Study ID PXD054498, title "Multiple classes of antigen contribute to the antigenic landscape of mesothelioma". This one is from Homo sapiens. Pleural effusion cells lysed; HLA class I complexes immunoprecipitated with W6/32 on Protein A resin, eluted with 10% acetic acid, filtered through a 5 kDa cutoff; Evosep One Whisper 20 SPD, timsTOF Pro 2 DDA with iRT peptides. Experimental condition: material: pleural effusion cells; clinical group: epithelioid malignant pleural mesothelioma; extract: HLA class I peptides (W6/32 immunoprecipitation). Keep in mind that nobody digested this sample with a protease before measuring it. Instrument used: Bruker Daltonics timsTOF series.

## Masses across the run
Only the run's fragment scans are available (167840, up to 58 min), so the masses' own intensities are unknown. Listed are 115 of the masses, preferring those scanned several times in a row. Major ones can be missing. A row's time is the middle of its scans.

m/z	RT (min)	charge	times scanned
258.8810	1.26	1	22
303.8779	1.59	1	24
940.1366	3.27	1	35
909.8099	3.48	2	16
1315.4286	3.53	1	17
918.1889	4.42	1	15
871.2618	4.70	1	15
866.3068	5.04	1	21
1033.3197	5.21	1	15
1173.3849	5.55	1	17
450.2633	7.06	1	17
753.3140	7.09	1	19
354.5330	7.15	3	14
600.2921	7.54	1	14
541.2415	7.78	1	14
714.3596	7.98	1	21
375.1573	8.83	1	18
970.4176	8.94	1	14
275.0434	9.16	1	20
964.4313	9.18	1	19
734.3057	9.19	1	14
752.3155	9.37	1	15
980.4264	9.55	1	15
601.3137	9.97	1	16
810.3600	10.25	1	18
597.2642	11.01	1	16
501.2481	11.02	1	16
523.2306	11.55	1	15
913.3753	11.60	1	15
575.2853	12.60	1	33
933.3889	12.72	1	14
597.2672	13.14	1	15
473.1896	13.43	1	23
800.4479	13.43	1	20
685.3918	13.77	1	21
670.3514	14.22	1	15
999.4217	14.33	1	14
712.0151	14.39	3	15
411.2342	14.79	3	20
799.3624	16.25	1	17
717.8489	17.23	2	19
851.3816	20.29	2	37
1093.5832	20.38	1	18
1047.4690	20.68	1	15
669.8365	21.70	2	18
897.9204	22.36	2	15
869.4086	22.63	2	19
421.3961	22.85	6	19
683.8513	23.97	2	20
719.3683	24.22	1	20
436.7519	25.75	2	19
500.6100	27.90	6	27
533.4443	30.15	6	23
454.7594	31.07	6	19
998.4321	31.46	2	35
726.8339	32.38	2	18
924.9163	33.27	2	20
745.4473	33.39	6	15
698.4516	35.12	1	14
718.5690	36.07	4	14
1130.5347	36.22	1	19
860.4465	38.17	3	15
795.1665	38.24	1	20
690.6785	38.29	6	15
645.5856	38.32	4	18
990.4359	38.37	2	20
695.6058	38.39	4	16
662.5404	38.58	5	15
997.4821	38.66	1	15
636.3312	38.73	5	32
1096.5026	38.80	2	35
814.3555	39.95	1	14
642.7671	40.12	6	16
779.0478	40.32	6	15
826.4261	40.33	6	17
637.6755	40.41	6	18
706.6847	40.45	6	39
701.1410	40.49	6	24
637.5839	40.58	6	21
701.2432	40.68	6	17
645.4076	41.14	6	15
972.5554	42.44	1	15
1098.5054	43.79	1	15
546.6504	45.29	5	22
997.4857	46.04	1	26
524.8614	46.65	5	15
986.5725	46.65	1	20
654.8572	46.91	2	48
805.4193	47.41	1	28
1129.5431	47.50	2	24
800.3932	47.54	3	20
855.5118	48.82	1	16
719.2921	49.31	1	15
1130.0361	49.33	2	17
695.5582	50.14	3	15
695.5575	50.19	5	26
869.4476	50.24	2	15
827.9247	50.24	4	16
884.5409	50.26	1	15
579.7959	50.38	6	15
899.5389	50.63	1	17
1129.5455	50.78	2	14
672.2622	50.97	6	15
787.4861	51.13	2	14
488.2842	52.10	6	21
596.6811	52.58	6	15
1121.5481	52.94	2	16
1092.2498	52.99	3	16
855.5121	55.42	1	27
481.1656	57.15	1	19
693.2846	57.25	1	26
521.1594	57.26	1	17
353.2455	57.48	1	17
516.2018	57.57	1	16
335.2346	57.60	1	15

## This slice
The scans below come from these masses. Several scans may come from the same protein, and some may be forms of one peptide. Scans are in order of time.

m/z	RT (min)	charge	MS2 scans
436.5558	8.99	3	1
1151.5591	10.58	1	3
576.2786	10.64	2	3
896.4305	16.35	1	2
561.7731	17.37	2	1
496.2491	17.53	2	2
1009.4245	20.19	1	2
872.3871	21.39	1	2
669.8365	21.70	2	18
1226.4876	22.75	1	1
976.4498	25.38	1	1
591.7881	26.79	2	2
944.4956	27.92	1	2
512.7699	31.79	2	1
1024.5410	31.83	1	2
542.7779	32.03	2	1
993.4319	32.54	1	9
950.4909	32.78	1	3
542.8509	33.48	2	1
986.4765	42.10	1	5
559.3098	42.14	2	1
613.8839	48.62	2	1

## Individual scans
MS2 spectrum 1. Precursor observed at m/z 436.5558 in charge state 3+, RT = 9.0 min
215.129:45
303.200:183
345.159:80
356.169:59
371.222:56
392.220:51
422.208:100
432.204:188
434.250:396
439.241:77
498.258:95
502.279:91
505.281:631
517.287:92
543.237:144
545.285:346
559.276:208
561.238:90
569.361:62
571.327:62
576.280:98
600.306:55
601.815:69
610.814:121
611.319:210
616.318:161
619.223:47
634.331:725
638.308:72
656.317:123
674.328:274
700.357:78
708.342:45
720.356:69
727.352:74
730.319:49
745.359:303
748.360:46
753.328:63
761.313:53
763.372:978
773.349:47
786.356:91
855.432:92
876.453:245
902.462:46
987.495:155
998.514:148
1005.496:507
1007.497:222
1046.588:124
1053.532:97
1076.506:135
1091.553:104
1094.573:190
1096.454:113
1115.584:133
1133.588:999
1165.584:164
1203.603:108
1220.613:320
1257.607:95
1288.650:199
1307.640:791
Peak identities: 434.250 is y3, 505.281 is y4, 634.331 is y5, 763.372 is y6, 876.453 is y7, 1005.496 is y8, 1133.588 is y9, 1220.613 is y10, 610.814 is y10++, 432.204 is b4, 545.285 is b5, 674.328 is b6, 616.318 is y5-H2O, 745.359 is y6-H2O, 987.495 is y8-H2O, 1115.584 is y9-H2O, 1203.603 is y10-NH3, 601.815 is y10-H2O++, 656.317 is b6-H2O, 786.356 is b7-NH3, 517.287 is a5, 1307.640 is prec, 371.222 is int. KEI
Top candidate: SSKEIEEAMKR
Confidence: high, 99%

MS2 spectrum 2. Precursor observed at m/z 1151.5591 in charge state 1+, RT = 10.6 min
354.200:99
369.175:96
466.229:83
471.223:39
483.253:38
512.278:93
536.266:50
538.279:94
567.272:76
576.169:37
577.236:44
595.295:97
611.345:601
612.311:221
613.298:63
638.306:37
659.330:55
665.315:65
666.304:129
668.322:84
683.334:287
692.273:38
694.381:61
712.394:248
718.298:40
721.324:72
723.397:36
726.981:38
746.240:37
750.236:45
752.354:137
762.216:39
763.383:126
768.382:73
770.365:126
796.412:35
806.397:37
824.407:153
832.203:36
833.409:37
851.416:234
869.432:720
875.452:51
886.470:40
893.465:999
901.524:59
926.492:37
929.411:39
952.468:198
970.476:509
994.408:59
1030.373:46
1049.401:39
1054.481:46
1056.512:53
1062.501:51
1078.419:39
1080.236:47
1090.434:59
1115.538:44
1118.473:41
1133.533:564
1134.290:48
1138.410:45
Peak identities: 668.322 is y6, 796.412 is y7, 893.465 is y8, 683.334 is b6, 770.365 is b7, 869.432 is b8, 970.476 is b9, 875.452 is y8-H2O, 665.315 is b6-H2O, 666.304 is b6-NH3, 752.354 is b7-H2O, 851.416 is b8-H2O, 952.468 is b9-H2O, 1133.533 is prec-H2O, 483.253 is int. EPKQ, 512.278 is int. PKQAS, 611.345 is int. PKQASV
Top candidate: EEPKQASVTY
Confidence: high, 99%

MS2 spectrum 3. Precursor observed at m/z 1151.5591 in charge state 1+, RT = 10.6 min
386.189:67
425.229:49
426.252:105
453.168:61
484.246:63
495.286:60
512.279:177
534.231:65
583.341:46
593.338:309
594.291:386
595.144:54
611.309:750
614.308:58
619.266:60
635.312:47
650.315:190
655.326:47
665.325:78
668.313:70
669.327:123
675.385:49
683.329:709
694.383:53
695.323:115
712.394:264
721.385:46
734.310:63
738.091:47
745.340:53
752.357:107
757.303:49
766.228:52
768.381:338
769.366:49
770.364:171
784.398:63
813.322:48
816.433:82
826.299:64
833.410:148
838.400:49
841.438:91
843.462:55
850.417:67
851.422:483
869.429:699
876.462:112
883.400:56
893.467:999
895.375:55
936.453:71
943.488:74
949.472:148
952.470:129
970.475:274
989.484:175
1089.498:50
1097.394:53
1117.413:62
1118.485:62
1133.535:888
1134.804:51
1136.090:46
The same precursor as scan 2 and at about the same time. Shared peaks include scan 2's b6, b7, b8, b9, y6 and y8.
Peak identities: 668.313 is y6, 893.467 is y8, 683.329 is b6, 770.364 is b7, 869.429 is b8, 970.475 is b9, 650.315 is y6-H2O, 594.291 is b5-H2O, 665.325 is b6-H2O, 752.357 is b7-H2O, 851.422 is b8-H2O, 952.470 is b9-H2O, 655.326 is a6, 841.438 is a8, 1133.535 is prec-H2O, 512.279 is int. PKQAS
Top candidate: EEPKQASVTY
Confidence: high, 99%

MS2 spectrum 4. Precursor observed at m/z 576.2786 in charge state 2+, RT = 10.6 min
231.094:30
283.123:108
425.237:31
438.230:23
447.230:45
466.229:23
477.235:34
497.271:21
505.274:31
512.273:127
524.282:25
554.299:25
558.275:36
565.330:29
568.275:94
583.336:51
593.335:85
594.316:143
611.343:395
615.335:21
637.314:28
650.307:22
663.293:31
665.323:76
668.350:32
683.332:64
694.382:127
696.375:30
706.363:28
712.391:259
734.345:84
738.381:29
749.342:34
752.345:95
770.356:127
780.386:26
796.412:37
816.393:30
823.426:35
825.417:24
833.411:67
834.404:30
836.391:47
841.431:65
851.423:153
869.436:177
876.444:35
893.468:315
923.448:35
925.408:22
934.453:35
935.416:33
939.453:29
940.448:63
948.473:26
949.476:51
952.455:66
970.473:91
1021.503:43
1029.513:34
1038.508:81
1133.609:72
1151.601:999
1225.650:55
Same neutral mass as scan 2, in a different charge state and at about the same time. Shared peaks include that scan's b6, b7, b8, b9, y7 and y8.
Peak identities: 283.123 is y2, 796.412 is y7, 893.468 is y8, 447.230 is y8++, 683.332 is b6, 770.356 is b7, 869.436 is b8, 970.473 is b9, 650.307 is y6-H2O, 876.444 is y8-NH3, 438.230 is y8-H2O++, 466.229 is b4-H2O, 665.323 is b6-H2O, 752.345 is b7-H2O, 851.423 is b8-H2O, 952.455 is b9-H2O, 477.235 is b9-NH3++, 231.094 is a2, 841.431 is a8, 512.273 is int. PKQAS, 611.343 is int. PKQASV
Top candidate: EEPKQASVTY
Confidence: high, 99%

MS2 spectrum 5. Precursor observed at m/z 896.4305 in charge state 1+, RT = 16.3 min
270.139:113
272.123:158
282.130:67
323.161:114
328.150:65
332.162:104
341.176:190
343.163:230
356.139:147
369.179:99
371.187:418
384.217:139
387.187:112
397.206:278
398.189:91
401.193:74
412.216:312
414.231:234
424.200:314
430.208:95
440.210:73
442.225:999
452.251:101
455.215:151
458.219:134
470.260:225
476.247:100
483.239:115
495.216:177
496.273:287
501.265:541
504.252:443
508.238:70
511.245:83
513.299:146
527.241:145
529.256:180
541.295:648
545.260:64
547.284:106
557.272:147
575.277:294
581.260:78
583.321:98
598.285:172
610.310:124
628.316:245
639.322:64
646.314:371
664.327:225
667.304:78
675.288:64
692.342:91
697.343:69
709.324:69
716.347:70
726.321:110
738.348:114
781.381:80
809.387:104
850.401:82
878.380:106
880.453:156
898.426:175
Peak identities: 356.139 is y3, 455.215 is y4, 726.321 is y7, 371.187 is b4, 442.225 is b5, 541.295 is b6, 628.316 is b7, 508.238 is y5-H2O, 610.310 is b7-H2O, 697.343 is b8-H2O, 414.231 is a5, 513.299 is a6, 272.123 is int. AEA, 387.187 is int. EAVS
Top candidate: AVAEAVSSY
Confidence: low, 60%
Also possible: GLEAASVYS (very low, 25%); NLDVVSSY (very low, 10%)

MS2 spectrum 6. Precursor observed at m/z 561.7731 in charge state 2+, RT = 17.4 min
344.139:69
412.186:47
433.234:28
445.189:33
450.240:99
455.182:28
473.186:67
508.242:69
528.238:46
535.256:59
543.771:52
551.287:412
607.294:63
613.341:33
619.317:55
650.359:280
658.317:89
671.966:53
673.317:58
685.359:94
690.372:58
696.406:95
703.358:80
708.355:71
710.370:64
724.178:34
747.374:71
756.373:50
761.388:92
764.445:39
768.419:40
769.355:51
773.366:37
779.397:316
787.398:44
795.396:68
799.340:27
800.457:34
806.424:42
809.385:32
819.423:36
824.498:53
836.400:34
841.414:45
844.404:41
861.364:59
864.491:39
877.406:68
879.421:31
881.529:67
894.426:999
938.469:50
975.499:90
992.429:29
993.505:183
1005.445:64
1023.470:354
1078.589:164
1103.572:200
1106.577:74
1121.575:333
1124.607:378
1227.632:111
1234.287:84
Peak identities: 450.240 is y3, 551.287 is y4, 650.359 is y5, 779.397 is y6, 894.426 is y7, 1023.470 is y8, 344.139 is b3, 473.186 is b4, 761.388 is y6-H2O, 877.406 is y7-NH3, 1005.445 is y8-H2O, 455.182 is b4-H2O, 445.189 is a4
Top candidate: VEDEVTQRF
Confidence: high, 99%

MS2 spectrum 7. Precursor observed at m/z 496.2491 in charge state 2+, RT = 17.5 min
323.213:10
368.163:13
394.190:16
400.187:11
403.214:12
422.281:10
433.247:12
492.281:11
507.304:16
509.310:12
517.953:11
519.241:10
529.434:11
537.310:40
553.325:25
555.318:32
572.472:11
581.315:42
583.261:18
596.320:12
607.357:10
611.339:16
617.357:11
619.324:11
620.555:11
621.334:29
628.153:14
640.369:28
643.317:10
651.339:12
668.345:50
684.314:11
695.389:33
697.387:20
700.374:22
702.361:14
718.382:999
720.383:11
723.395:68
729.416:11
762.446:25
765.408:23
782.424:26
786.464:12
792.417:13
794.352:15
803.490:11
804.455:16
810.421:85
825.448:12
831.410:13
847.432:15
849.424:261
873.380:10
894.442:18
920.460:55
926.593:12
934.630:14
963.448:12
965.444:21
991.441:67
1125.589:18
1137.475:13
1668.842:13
Peak identities: 621.334 is y5, 718.382 is y6, 849.424 is y7, 920.460 is y8, 723.395 is b7, 810.421 is b8, 700.374 is y6-H2O, 831.410 is y7-H2O, 792.417 is b8-H2O, 695.389 is a7, 782.424 is a8, 537.310 is int. PRPVS
Top candidate: AAMPRPVSY
Confidence: high, 99%

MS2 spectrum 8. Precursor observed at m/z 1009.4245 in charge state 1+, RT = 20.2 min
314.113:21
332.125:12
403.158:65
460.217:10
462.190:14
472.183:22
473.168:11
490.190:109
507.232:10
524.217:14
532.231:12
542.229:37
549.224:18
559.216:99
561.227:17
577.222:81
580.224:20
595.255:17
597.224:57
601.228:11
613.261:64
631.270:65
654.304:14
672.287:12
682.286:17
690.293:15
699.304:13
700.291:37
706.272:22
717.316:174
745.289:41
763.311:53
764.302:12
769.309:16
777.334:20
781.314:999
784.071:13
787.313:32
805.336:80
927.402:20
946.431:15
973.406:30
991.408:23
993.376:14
Peak identities: 597.224 is y5, 781.314 is y7, 631.270 is b6, 805.336 is b8, 717.316 is y7-CH4SO, 763.311 is y7-H2O, 542.229 is b5-H2O, 613.261 is b6-H2O, 654.304 is b7-CH4SO, 700.291 is b7-H2O, 787.313 is b8-H2O, 777.334 is a8, 991.408 is prec-H2O, 314.113 is int. PSM(ox)-H2O, 332.125 is int. PSM(ox), 403.158 is int. PSM(ox)A, 490.190 is int. PSM(ox)AS, 577.222 is int. PSM(ox)ASS, 764.302 is y7-H2O isotope
Top candidate: EVPSM(ox)ASSW
Confidence: high, 99%

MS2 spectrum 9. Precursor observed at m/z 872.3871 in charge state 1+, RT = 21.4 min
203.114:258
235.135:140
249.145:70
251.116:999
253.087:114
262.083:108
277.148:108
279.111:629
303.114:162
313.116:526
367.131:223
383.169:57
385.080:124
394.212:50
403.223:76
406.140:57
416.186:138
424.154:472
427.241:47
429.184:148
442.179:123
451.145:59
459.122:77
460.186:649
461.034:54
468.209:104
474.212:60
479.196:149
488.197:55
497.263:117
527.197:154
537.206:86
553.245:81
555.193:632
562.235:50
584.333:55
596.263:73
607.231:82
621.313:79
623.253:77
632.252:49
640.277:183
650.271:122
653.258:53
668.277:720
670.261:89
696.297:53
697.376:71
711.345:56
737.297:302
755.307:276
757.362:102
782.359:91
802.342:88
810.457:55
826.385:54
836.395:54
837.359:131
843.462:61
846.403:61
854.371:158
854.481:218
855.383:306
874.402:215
Peak identities: 757.362 is y7, 367.131 is b3, 424.154 is b4, 555.193 is b5, 668.277 is b6, 755.307 is b7, 406.140 is b4-H2O, 650.271 is b6-H2O, 737.297 is b7-H2O, 527.197 is a5, 640.277 is a6, 854.371 is prec-H2O, 303.114 is int. NGM, 416.186 is int. NGML
Top candidate: DHNGMLSV
Confidence: high, 99%

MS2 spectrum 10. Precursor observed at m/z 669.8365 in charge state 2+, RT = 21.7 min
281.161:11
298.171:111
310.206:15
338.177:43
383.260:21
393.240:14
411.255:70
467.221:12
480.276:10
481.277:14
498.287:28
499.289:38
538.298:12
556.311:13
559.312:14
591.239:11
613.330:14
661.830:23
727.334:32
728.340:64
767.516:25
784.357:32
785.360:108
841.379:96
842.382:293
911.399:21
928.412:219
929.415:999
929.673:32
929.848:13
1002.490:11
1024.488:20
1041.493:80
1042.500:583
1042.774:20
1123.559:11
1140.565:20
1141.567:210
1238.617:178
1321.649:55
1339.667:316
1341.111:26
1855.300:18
Peak identities: none
Top candidate: unknown

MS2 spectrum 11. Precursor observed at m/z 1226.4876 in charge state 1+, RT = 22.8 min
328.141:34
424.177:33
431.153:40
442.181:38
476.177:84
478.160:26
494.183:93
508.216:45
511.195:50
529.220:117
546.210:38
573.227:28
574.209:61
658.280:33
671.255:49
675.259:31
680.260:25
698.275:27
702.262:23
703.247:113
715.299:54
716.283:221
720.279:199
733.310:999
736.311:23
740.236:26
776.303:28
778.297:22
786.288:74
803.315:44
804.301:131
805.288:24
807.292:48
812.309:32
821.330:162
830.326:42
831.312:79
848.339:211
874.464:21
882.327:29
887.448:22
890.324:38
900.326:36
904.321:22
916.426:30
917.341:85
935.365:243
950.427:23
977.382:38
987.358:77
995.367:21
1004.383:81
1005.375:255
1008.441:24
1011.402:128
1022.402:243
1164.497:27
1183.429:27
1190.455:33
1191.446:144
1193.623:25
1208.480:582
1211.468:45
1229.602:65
Peak identities: 733.310 is y6, 848.339 is y7, 1011.402 is y8, 494.183 is b4, 720.279 is b6, 821.330 is b7, 935.365 is b8, 1022.402 is b9, 715.299 is y6-H2O, 716.283 is y6-NH3, 830.326 is y7-H2O, 831.312 is y7-NH3, 573.227 is b5-H2O, 574.209 is b5-NH3, 702.262 is b6-H2O, 703.247 is b6-NH3, 803.315 is b7-H2O, 804.301 is b7-NH3, 1004.383 is b9-H2O, 1005.375 is b9-NH3, 1208.480 is prec-H2O, 529.220 is int. PETNS
Top candidate: QSYDPETNSW
Confidence: high, 99%

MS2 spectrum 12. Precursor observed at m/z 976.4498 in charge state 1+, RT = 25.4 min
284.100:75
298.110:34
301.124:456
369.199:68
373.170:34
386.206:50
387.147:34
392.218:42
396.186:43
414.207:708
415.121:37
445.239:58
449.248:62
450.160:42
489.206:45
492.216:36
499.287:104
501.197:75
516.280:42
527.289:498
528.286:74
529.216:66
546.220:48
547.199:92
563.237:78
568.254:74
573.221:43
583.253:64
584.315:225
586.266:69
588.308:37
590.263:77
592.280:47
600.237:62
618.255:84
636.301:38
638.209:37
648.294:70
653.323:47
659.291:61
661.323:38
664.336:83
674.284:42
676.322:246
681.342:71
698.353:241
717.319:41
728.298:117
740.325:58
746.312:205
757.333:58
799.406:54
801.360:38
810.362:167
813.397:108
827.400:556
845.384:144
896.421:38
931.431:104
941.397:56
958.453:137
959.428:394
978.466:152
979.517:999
Peak identities: 450.160 is y4, 563.237 is y5, 676.322 is y6, 813.397 is y7, 301.124 is b2, 414.207 is b3, 527.289 is b4, 584.315 is b5, 698.353 is b6, 827.400 is b7, 546.220 is y5-NH3, 659.291 is y6-NH3, 810.362 is b7-NH3, 386.206 is a3, 799.406 is a7, 959.428 is prec-NH3, 528.286 is b4 isotope
Top candidate: YHILGNEM
Confidence: high, 99%

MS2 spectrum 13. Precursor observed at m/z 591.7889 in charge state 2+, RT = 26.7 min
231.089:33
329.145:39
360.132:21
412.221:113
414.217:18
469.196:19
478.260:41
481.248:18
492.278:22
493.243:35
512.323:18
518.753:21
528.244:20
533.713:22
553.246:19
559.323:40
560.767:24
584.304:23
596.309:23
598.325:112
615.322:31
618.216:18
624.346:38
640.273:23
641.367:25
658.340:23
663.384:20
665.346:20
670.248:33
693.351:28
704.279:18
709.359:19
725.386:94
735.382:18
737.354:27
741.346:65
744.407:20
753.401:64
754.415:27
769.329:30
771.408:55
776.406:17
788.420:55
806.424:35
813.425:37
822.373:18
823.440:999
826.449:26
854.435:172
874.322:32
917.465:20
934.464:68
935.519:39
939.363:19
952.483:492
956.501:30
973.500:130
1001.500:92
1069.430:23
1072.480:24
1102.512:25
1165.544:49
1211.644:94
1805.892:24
Peak identities: 329.145 is y2, 598.325 is y4, 823.440 is y6, 412.221 is y6++, 952.483 is y7, 231.089 is b2, 360.132 is b3, 741.346 is b6, 854.435 is b7, 1001.500 is b8, 709.359 is y5-NH3, 806.424 is y6-NH3, 934.464 is y7-H2O, 973.500 is a8
Top candidate: TEEPQRLFY
Confidence: high, 99%

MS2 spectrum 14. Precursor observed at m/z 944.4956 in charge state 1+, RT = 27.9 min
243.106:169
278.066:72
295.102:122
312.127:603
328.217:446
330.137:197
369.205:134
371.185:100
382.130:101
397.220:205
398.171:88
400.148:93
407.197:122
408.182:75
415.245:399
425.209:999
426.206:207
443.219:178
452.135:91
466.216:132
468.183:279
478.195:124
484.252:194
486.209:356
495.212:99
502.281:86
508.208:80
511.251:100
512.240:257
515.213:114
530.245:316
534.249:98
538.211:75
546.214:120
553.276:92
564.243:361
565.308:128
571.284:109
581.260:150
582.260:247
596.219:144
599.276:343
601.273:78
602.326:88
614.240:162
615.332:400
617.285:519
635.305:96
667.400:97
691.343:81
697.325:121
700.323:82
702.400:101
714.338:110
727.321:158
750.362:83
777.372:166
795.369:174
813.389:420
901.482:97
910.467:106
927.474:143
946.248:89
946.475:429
Peak identities: 328.217 is y3, 415.245 is y4, 502.281 is y5, 702.400 is y7, 243.106 is b2, 330.137 is b3, 443.219 is b4, 530.245 is b5, 617.285 is b6, 714.338 is b7, 813.389 is b8, 484.252 is y5-H2O, 425.209 is b4-H2O, 426.206 is b4-NH3, 512.240 is b5-H2O, 599.276 is b6-H2O, 697.325 is b7-NH3, 795.369 is b8-H2O, 927.474 is prec-NH3, 371.185 is int. SSPV
Top candidate: NQSISSPVL
Confidence: high, 99%

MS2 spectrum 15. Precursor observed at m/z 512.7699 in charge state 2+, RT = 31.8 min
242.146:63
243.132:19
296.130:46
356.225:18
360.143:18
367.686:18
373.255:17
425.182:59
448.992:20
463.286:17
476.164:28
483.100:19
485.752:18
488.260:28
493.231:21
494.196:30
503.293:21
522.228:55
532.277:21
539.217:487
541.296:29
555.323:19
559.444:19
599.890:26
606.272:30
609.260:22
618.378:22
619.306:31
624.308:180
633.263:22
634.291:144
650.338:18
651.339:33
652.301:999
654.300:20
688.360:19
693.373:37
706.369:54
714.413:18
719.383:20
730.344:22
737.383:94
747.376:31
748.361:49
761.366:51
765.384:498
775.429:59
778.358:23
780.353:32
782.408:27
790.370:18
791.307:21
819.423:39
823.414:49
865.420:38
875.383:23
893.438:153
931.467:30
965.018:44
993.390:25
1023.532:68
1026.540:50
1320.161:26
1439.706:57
Peak identities: 296.130 is b3, 425.182 is b4, 539.217 is b5, 652.301 is b6, 765.384 is b7, 893.438 is b8, 242.146 is y2-H2O, 243.132 is y2-NH3, 356.225 is y3-NH3, 634.291 is b6-H2O, 747.376 is b7-H2O, 748.361 is b7-NH3, 624.308 is a6, 737.383 is a7
Top candidate: SHAENILQI
Confidence: high, 99%

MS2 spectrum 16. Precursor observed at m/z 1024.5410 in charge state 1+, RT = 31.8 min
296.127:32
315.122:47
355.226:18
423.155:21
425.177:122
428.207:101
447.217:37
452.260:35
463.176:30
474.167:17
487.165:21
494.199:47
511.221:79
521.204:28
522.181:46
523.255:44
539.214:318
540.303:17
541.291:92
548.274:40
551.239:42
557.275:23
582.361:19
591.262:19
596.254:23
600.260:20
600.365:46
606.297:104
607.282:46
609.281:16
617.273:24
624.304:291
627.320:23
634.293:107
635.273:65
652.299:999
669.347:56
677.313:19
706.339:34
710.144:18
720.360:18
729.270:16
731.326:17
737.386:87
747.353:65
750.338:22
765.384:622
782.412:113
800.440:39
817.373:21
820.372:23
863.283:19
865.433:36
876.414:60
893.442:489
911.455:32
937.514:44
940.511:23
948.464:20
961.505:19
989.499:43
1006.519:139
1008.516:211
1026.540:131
Same neutral mass as scan 15, at another charge and at about the same time. Shared peaks include that scan's b3, b4, b5, b6, b7 and b8.
Peak identities: 600.365 is y5, 800.440 is y7, 937.514 is y8, 296.127 is b3, 425.177 is b4, 539.214 is b5, 652.299 is b6, 765.384 is b7, 893.442 is b8, 355.226 is y3-H2O, 521.204 is b5-H2O, 522.181 is b5-NH3, 634.293 is b6-H2O, 635.273 is b6-NH3, 876.414 is b8-NH3, 511.221 is a5, 624.304 is a6, 737.386 is a7, 865.433 is a8, 1006.519 is prec-H2O, 315.122 is int. AEN, 428.207 is int. AENI
Top candidate: SHAENILQI
Confidence: high, 99%

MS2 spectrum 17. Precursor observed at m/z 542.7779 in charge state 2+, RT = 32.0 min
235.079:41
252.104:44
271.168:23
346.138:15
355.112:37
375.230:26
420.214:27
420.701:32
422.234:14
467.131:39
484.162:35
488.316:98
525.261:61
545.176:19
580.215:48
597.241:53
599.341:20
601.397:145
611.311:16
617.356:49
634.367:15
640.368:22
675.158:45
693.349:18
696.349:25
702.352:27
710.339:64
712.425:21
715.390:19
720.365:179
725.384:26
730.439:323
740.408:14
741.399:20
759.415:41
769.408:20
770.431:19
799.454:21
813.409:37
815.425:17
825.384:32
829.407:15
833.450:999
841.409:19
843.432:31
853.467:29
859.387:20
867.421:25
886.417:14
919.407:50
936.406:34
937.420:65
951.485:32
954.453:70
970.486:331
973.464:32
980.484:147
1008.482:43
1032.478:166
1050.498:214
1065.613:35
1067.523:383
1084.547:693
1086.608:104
Peak identities: 375.230 is y3, 488.316 is y4, 601.397 is y5, 730.439 is y6, 833.450 is y7, 970.486 is y8, 252.104 is b2, 355.112 is b3, 484.162 is b4, 597.241 is b5, 710.339 is b6, 271.168 is y2-NH3, 712.425 is y6-H2O, 815.425 is y7-H2O, 235.079 is b2-NH3, 467.131 is b4-NH3, 580.215 is b5-NH3, 936.406 is b8-NH3, 1084.547 is prec, 346.138 is int. CEL
Top candidate: NHCELLSRL
Confidence: high, 99%

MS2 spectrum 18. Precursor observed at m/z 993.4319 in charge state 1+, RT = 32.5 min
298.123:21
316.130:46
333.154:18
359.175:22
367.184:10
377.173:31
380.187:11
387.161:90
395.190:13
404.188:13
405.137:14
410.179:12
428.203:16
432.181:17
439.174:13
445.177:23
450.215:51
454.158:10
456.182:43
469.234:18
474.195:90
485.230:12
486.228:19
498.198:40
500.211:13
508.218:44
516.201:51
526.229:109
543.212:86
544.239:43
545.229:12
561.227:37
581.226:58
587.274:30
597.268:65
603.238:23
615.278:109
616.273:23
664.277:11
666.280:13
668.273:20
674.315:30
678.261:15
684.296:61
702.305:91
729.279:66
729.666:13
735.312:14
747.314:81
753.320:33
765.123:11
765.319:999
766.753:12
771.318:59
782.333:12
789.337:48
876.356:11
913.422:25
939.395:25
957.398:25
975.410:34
Against scan 8, this peptide measures about 15.99 Da lighter. Moved by the same mass: that scan's b6 to 615.278, b8 to 789.337, y5 to 581.226, y7 to 765.319.
Peak identities: 581.226 is y5, 668.273 is y6, 765.319 is y7, 544.239 is b5, 615.278 is b6, 702.305 is b7, 789.337 is b8, 432.181 is y4-H2O, 747.314 is y7-H2O, 395.190 is b4-H2O, 526.229 is b5-H2O, 597.268 is b6-H2O, 684.296 is b7-H2O, 771.318 is b8-H2O, 587.274 is a6, 674.315 is a7, 975.410 is prec-H2O, 298.123 is int. PSM-H2O, 316.130 is int. PSM, 387.161 is int. PSMA, 474.195 is int. PSMAS, 561.227 is int. PSMASS, 616.273 is b6 isotope
Top candidate: EVPSMASSW
Confidence: high, 99%

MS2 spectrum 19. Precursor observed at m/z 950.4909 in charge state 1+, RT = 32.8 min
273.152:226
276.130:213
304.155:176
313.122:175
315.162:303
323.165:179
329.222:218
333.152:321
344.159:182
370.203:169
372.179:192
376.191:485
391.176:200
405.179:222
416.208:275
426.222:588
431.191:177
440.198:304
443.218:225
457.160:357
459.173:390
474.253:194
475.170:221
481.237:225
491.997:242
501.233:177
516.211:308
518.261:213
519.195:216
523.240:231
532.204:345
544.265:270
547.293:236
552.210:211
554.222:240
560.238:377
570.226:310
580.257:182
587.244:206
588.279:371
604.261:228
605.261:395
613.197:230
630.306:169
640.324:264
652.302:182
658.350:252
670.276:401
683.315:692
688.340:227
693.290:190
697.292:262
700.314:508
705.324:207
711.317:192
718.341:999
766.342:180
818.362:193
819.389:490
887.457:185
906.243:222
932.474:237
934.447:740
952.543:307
Peak identities: 547.293 is y5, 276.130 is b2, 333.152 is b3, 605.261 is b6, 718.341 is b7, 819.389 is b8, 587.244 is b6-H2O, 932.474 is prec-H2O, 315.162 is int. SNL, 416.208 is int. SNLT
Top candidate: FQGASNLTL
Confidence: fairly high, 95%

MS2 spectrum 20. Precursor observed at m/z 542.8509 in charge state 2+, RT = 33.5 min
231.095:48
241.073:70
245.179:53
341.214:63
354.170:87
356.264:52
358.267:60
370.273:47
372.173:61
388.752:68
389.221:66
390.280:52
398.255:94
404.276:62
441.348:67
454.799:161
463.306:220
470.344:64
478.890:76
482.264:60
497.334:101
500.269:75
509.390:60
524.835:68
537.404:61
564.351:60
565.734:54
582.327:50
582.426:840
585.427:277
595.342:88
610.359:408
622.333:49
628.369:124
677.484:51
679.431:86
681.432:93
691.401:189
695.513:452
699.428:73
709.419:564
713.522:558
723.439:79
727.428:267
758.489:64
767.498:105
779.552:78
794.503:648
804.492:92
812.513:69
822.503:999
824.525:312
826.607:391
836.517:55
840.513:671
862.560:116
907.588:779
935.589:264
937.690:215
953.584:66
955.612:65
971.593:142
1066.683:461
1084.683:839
Peak identities: 358.267 is y3, 585.427 is y5, 713.522 is y6, 826.607 is y7, 372.173 is b3, 500.269 is b4, 628.369 is b5, 727.428 is b6, 840.513 is b7, 953.584 is b8, 610.359 is b5-H2O, 709.419 is b6-H2O, 822.503 is b7-H2O, 935.589 is b8-H2O, 231.095 is a2, 699.428 is a6, 812.513 is a7, 1084.683 is prec, 356.264 is int. KKV, 370.273 is int. IKK
Top candidate: EEIKKVLLL
Confidence: high, 99%

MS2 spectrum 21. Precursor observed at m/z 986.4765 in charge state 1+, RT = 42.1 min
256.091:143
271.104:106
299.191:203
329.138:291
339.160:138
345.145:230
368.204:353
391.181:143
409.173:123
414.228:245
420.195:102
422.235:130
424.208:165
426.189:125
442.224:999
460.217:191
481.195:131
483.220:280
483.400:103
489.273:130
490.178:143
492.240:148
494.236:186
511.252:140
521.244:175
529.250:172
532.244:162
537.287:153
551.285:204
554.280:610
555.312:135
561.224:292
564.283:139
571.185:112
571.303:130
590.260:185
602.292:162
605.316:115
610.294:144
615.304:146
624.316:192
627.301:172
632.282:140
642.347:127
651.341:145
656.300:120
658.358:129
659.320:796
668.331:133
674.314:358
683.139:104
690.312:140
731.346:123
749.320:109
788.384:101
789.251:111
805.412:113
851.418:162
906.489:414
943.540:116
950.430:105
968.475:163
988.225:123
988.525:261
Peak identities: 345.145 is y2, 658.358 is y5, 329.138 is b4, 442.224 is b5, 555.312 is b6, 642.347 is b7, 805.412 is b8, 424.208 is b5-H2O, 968.475 is prec-H2O
Top candidate: DAAALISYY
Confidence: high, 99%

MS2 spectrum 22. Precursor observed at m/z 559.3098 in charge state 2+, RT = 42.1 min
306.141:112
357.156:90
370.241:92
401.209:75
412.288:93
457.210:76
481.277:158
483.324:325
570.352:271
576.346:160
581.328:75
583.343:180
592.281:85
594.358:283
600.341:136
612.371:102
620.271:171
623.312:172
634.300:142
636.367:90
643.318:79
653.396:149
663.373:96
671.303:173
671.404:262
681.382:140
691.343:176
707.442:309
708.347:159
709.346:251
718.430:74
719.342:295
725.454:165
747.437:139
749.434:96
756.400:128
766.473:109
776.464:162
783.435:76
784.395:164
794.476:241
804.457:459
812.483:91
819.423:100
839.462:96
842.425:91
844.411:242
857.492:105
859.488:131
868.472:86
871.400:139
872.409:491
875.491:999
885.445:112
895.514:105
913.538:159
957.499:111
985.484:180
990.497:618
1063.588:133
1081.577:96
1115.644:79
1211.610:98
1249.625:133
Peak identities: 306.141 is y2, 747.437 is y6, 804.457 is y7, 875.491 is y8, 612.371 is b6, 725.454 is b7, 812.483 is b8, 913.538 is b9, 857.492 is y8-H2O, 481.277 is b5-H2O, 594.358 is b6-H2O, 707.442 is b7-H2O, 794.476 is b8-H2O, 895.514 is b9-H2O, 370.241 is int. LAGK, 412.288 is int. GKIL
Top candidate: ELAGKILSTW
Confidence: high, 99%

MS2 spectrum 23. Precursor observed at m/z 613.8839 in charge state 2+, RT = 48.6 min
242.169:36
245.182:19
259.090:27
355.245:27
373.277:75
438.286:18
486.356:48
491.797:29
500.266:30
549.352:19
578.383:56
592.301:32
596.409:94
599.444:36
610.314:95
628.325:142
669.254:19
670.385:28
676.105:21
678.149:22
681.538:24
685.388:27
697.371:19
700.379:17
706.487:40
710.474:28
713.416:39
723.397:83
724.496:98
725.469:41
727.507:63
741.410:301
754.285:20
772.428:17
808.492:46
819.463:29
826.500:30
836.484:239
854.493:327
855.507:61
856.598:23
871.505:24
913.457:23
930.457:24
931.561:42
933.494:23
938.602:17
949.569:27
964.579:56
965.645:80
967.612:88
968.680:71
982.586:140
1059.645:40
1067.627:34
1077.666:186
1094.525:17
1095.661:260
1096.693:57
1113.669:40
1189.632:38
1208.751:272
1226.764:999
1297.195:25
Peak identities: 245.182 is y2, 373.277 is y3, 486.356 is y4, 599.444 is y5, 727.507 is y6, 968.680 is y8, 259.090 is b2, 500.266 is b4, 628.325 is b5, 741.410 is b6, 854.493 is b7, 982.586 is b8, 491.797 is b8++, 1095.661 is b9, 710.474 is y6-NH3, 610.314 is b5-H2O, 723.397 is b6-H2O, 836.484 is b7-H2O, 964.579 is b8-H2O, 1077.666 is b9-H2O, 713.416 is a6, 826.500 is a7, 1226.764 is prec, 855.507 is b7 isotope
Top candidate: EELKQIIKLL
Confidence: high, 99%

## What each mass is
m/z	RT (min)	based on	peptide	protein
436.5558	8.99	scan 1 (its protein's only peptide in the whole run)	SSKEIEEAMKR	SRSF11 (rests on one peptide)
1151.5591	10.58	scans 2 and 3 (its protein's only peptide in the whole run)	EEPKQASVTY	SDC3 (rests on one peptide)
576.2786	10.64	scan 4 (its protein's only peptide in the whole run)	EEPKQASVTY	SDC3 (rests on one peptide)
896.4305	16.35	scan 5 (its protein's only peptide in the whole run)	AVAEAVSSY (uncertain)	TET3, if the peptide is right (rests on one peptide)
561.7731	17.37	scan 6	VEDEVTQRF	GPAT3
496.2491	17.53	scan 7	AAMPRPVSY	KLHL24
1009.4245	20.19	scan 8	EVPSM(ox)ASSW	SRRM2
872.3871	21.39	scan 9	DHNGMLSV	SRRM2
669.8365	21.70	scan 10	no label	-
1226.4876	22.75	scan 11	QSYDPETNSW	KLHL24
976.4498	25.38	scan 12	YHILGNEM	KLHL24
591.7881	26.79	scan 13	TEEPQRLFY	BMF
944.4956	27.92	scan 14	NQSISSPVL	SRRM2
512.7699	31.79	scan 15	SHAENILQI	KLHL24
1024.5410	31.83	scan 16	SHAENILQI	KLHL24
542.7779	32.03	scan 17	NHCELLSRL	CCDC88C
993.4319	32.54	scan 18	EVPSMASSW	SRRM2
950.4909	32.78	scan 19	FQGASNLTL	DDX18
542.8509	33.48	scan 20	EEIKKVLLL	CCDC88C
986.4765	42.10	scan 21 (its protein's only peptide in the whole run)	DAAALISYY	SIN3B (rests on one peptide)
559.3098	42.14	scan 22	ELAGKILSTW	GPAT3
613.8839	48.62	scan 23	EELKQIIKLL	DDX18

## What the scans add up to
- Scans 6 and 22: 2 peptides of Glycerol-3-phosphate acyltransferase 3 (GPAT3, Q53EU6). These scans cover residues 5-14 and 108-116 of its 434 residues.
- Scans 7, 11, 12, 15 and 16: 4 peptides of Kelch-like protein 24 (KLHL24, Q6TFL4). These scans cover residues 47-55, 291-298, 473-482 and 576-584 of its 600 residues.
- Scans 8, 9, 14 and 18: 3 peptides of Serine/arginine repetitive matrix protein 2 (SRRM2, Q9UQ35). These scans cover residues 1297-1305, 1399-1407 and 2489-2496 of its 2752 residues.
- Scans 17 and 20: 2 peptides of Protein Daple (CCDC88C, Q9P219). These scans cover residues 118-126 and 1319-1327 of its 2028 residues.
- Scans 19 and 23: 2 peptides of ATP-dependent RNA helicase DDX18 (DDX18, Q9NVP1). These scans cover residues 27-35 and 345-354 of its 670 residues.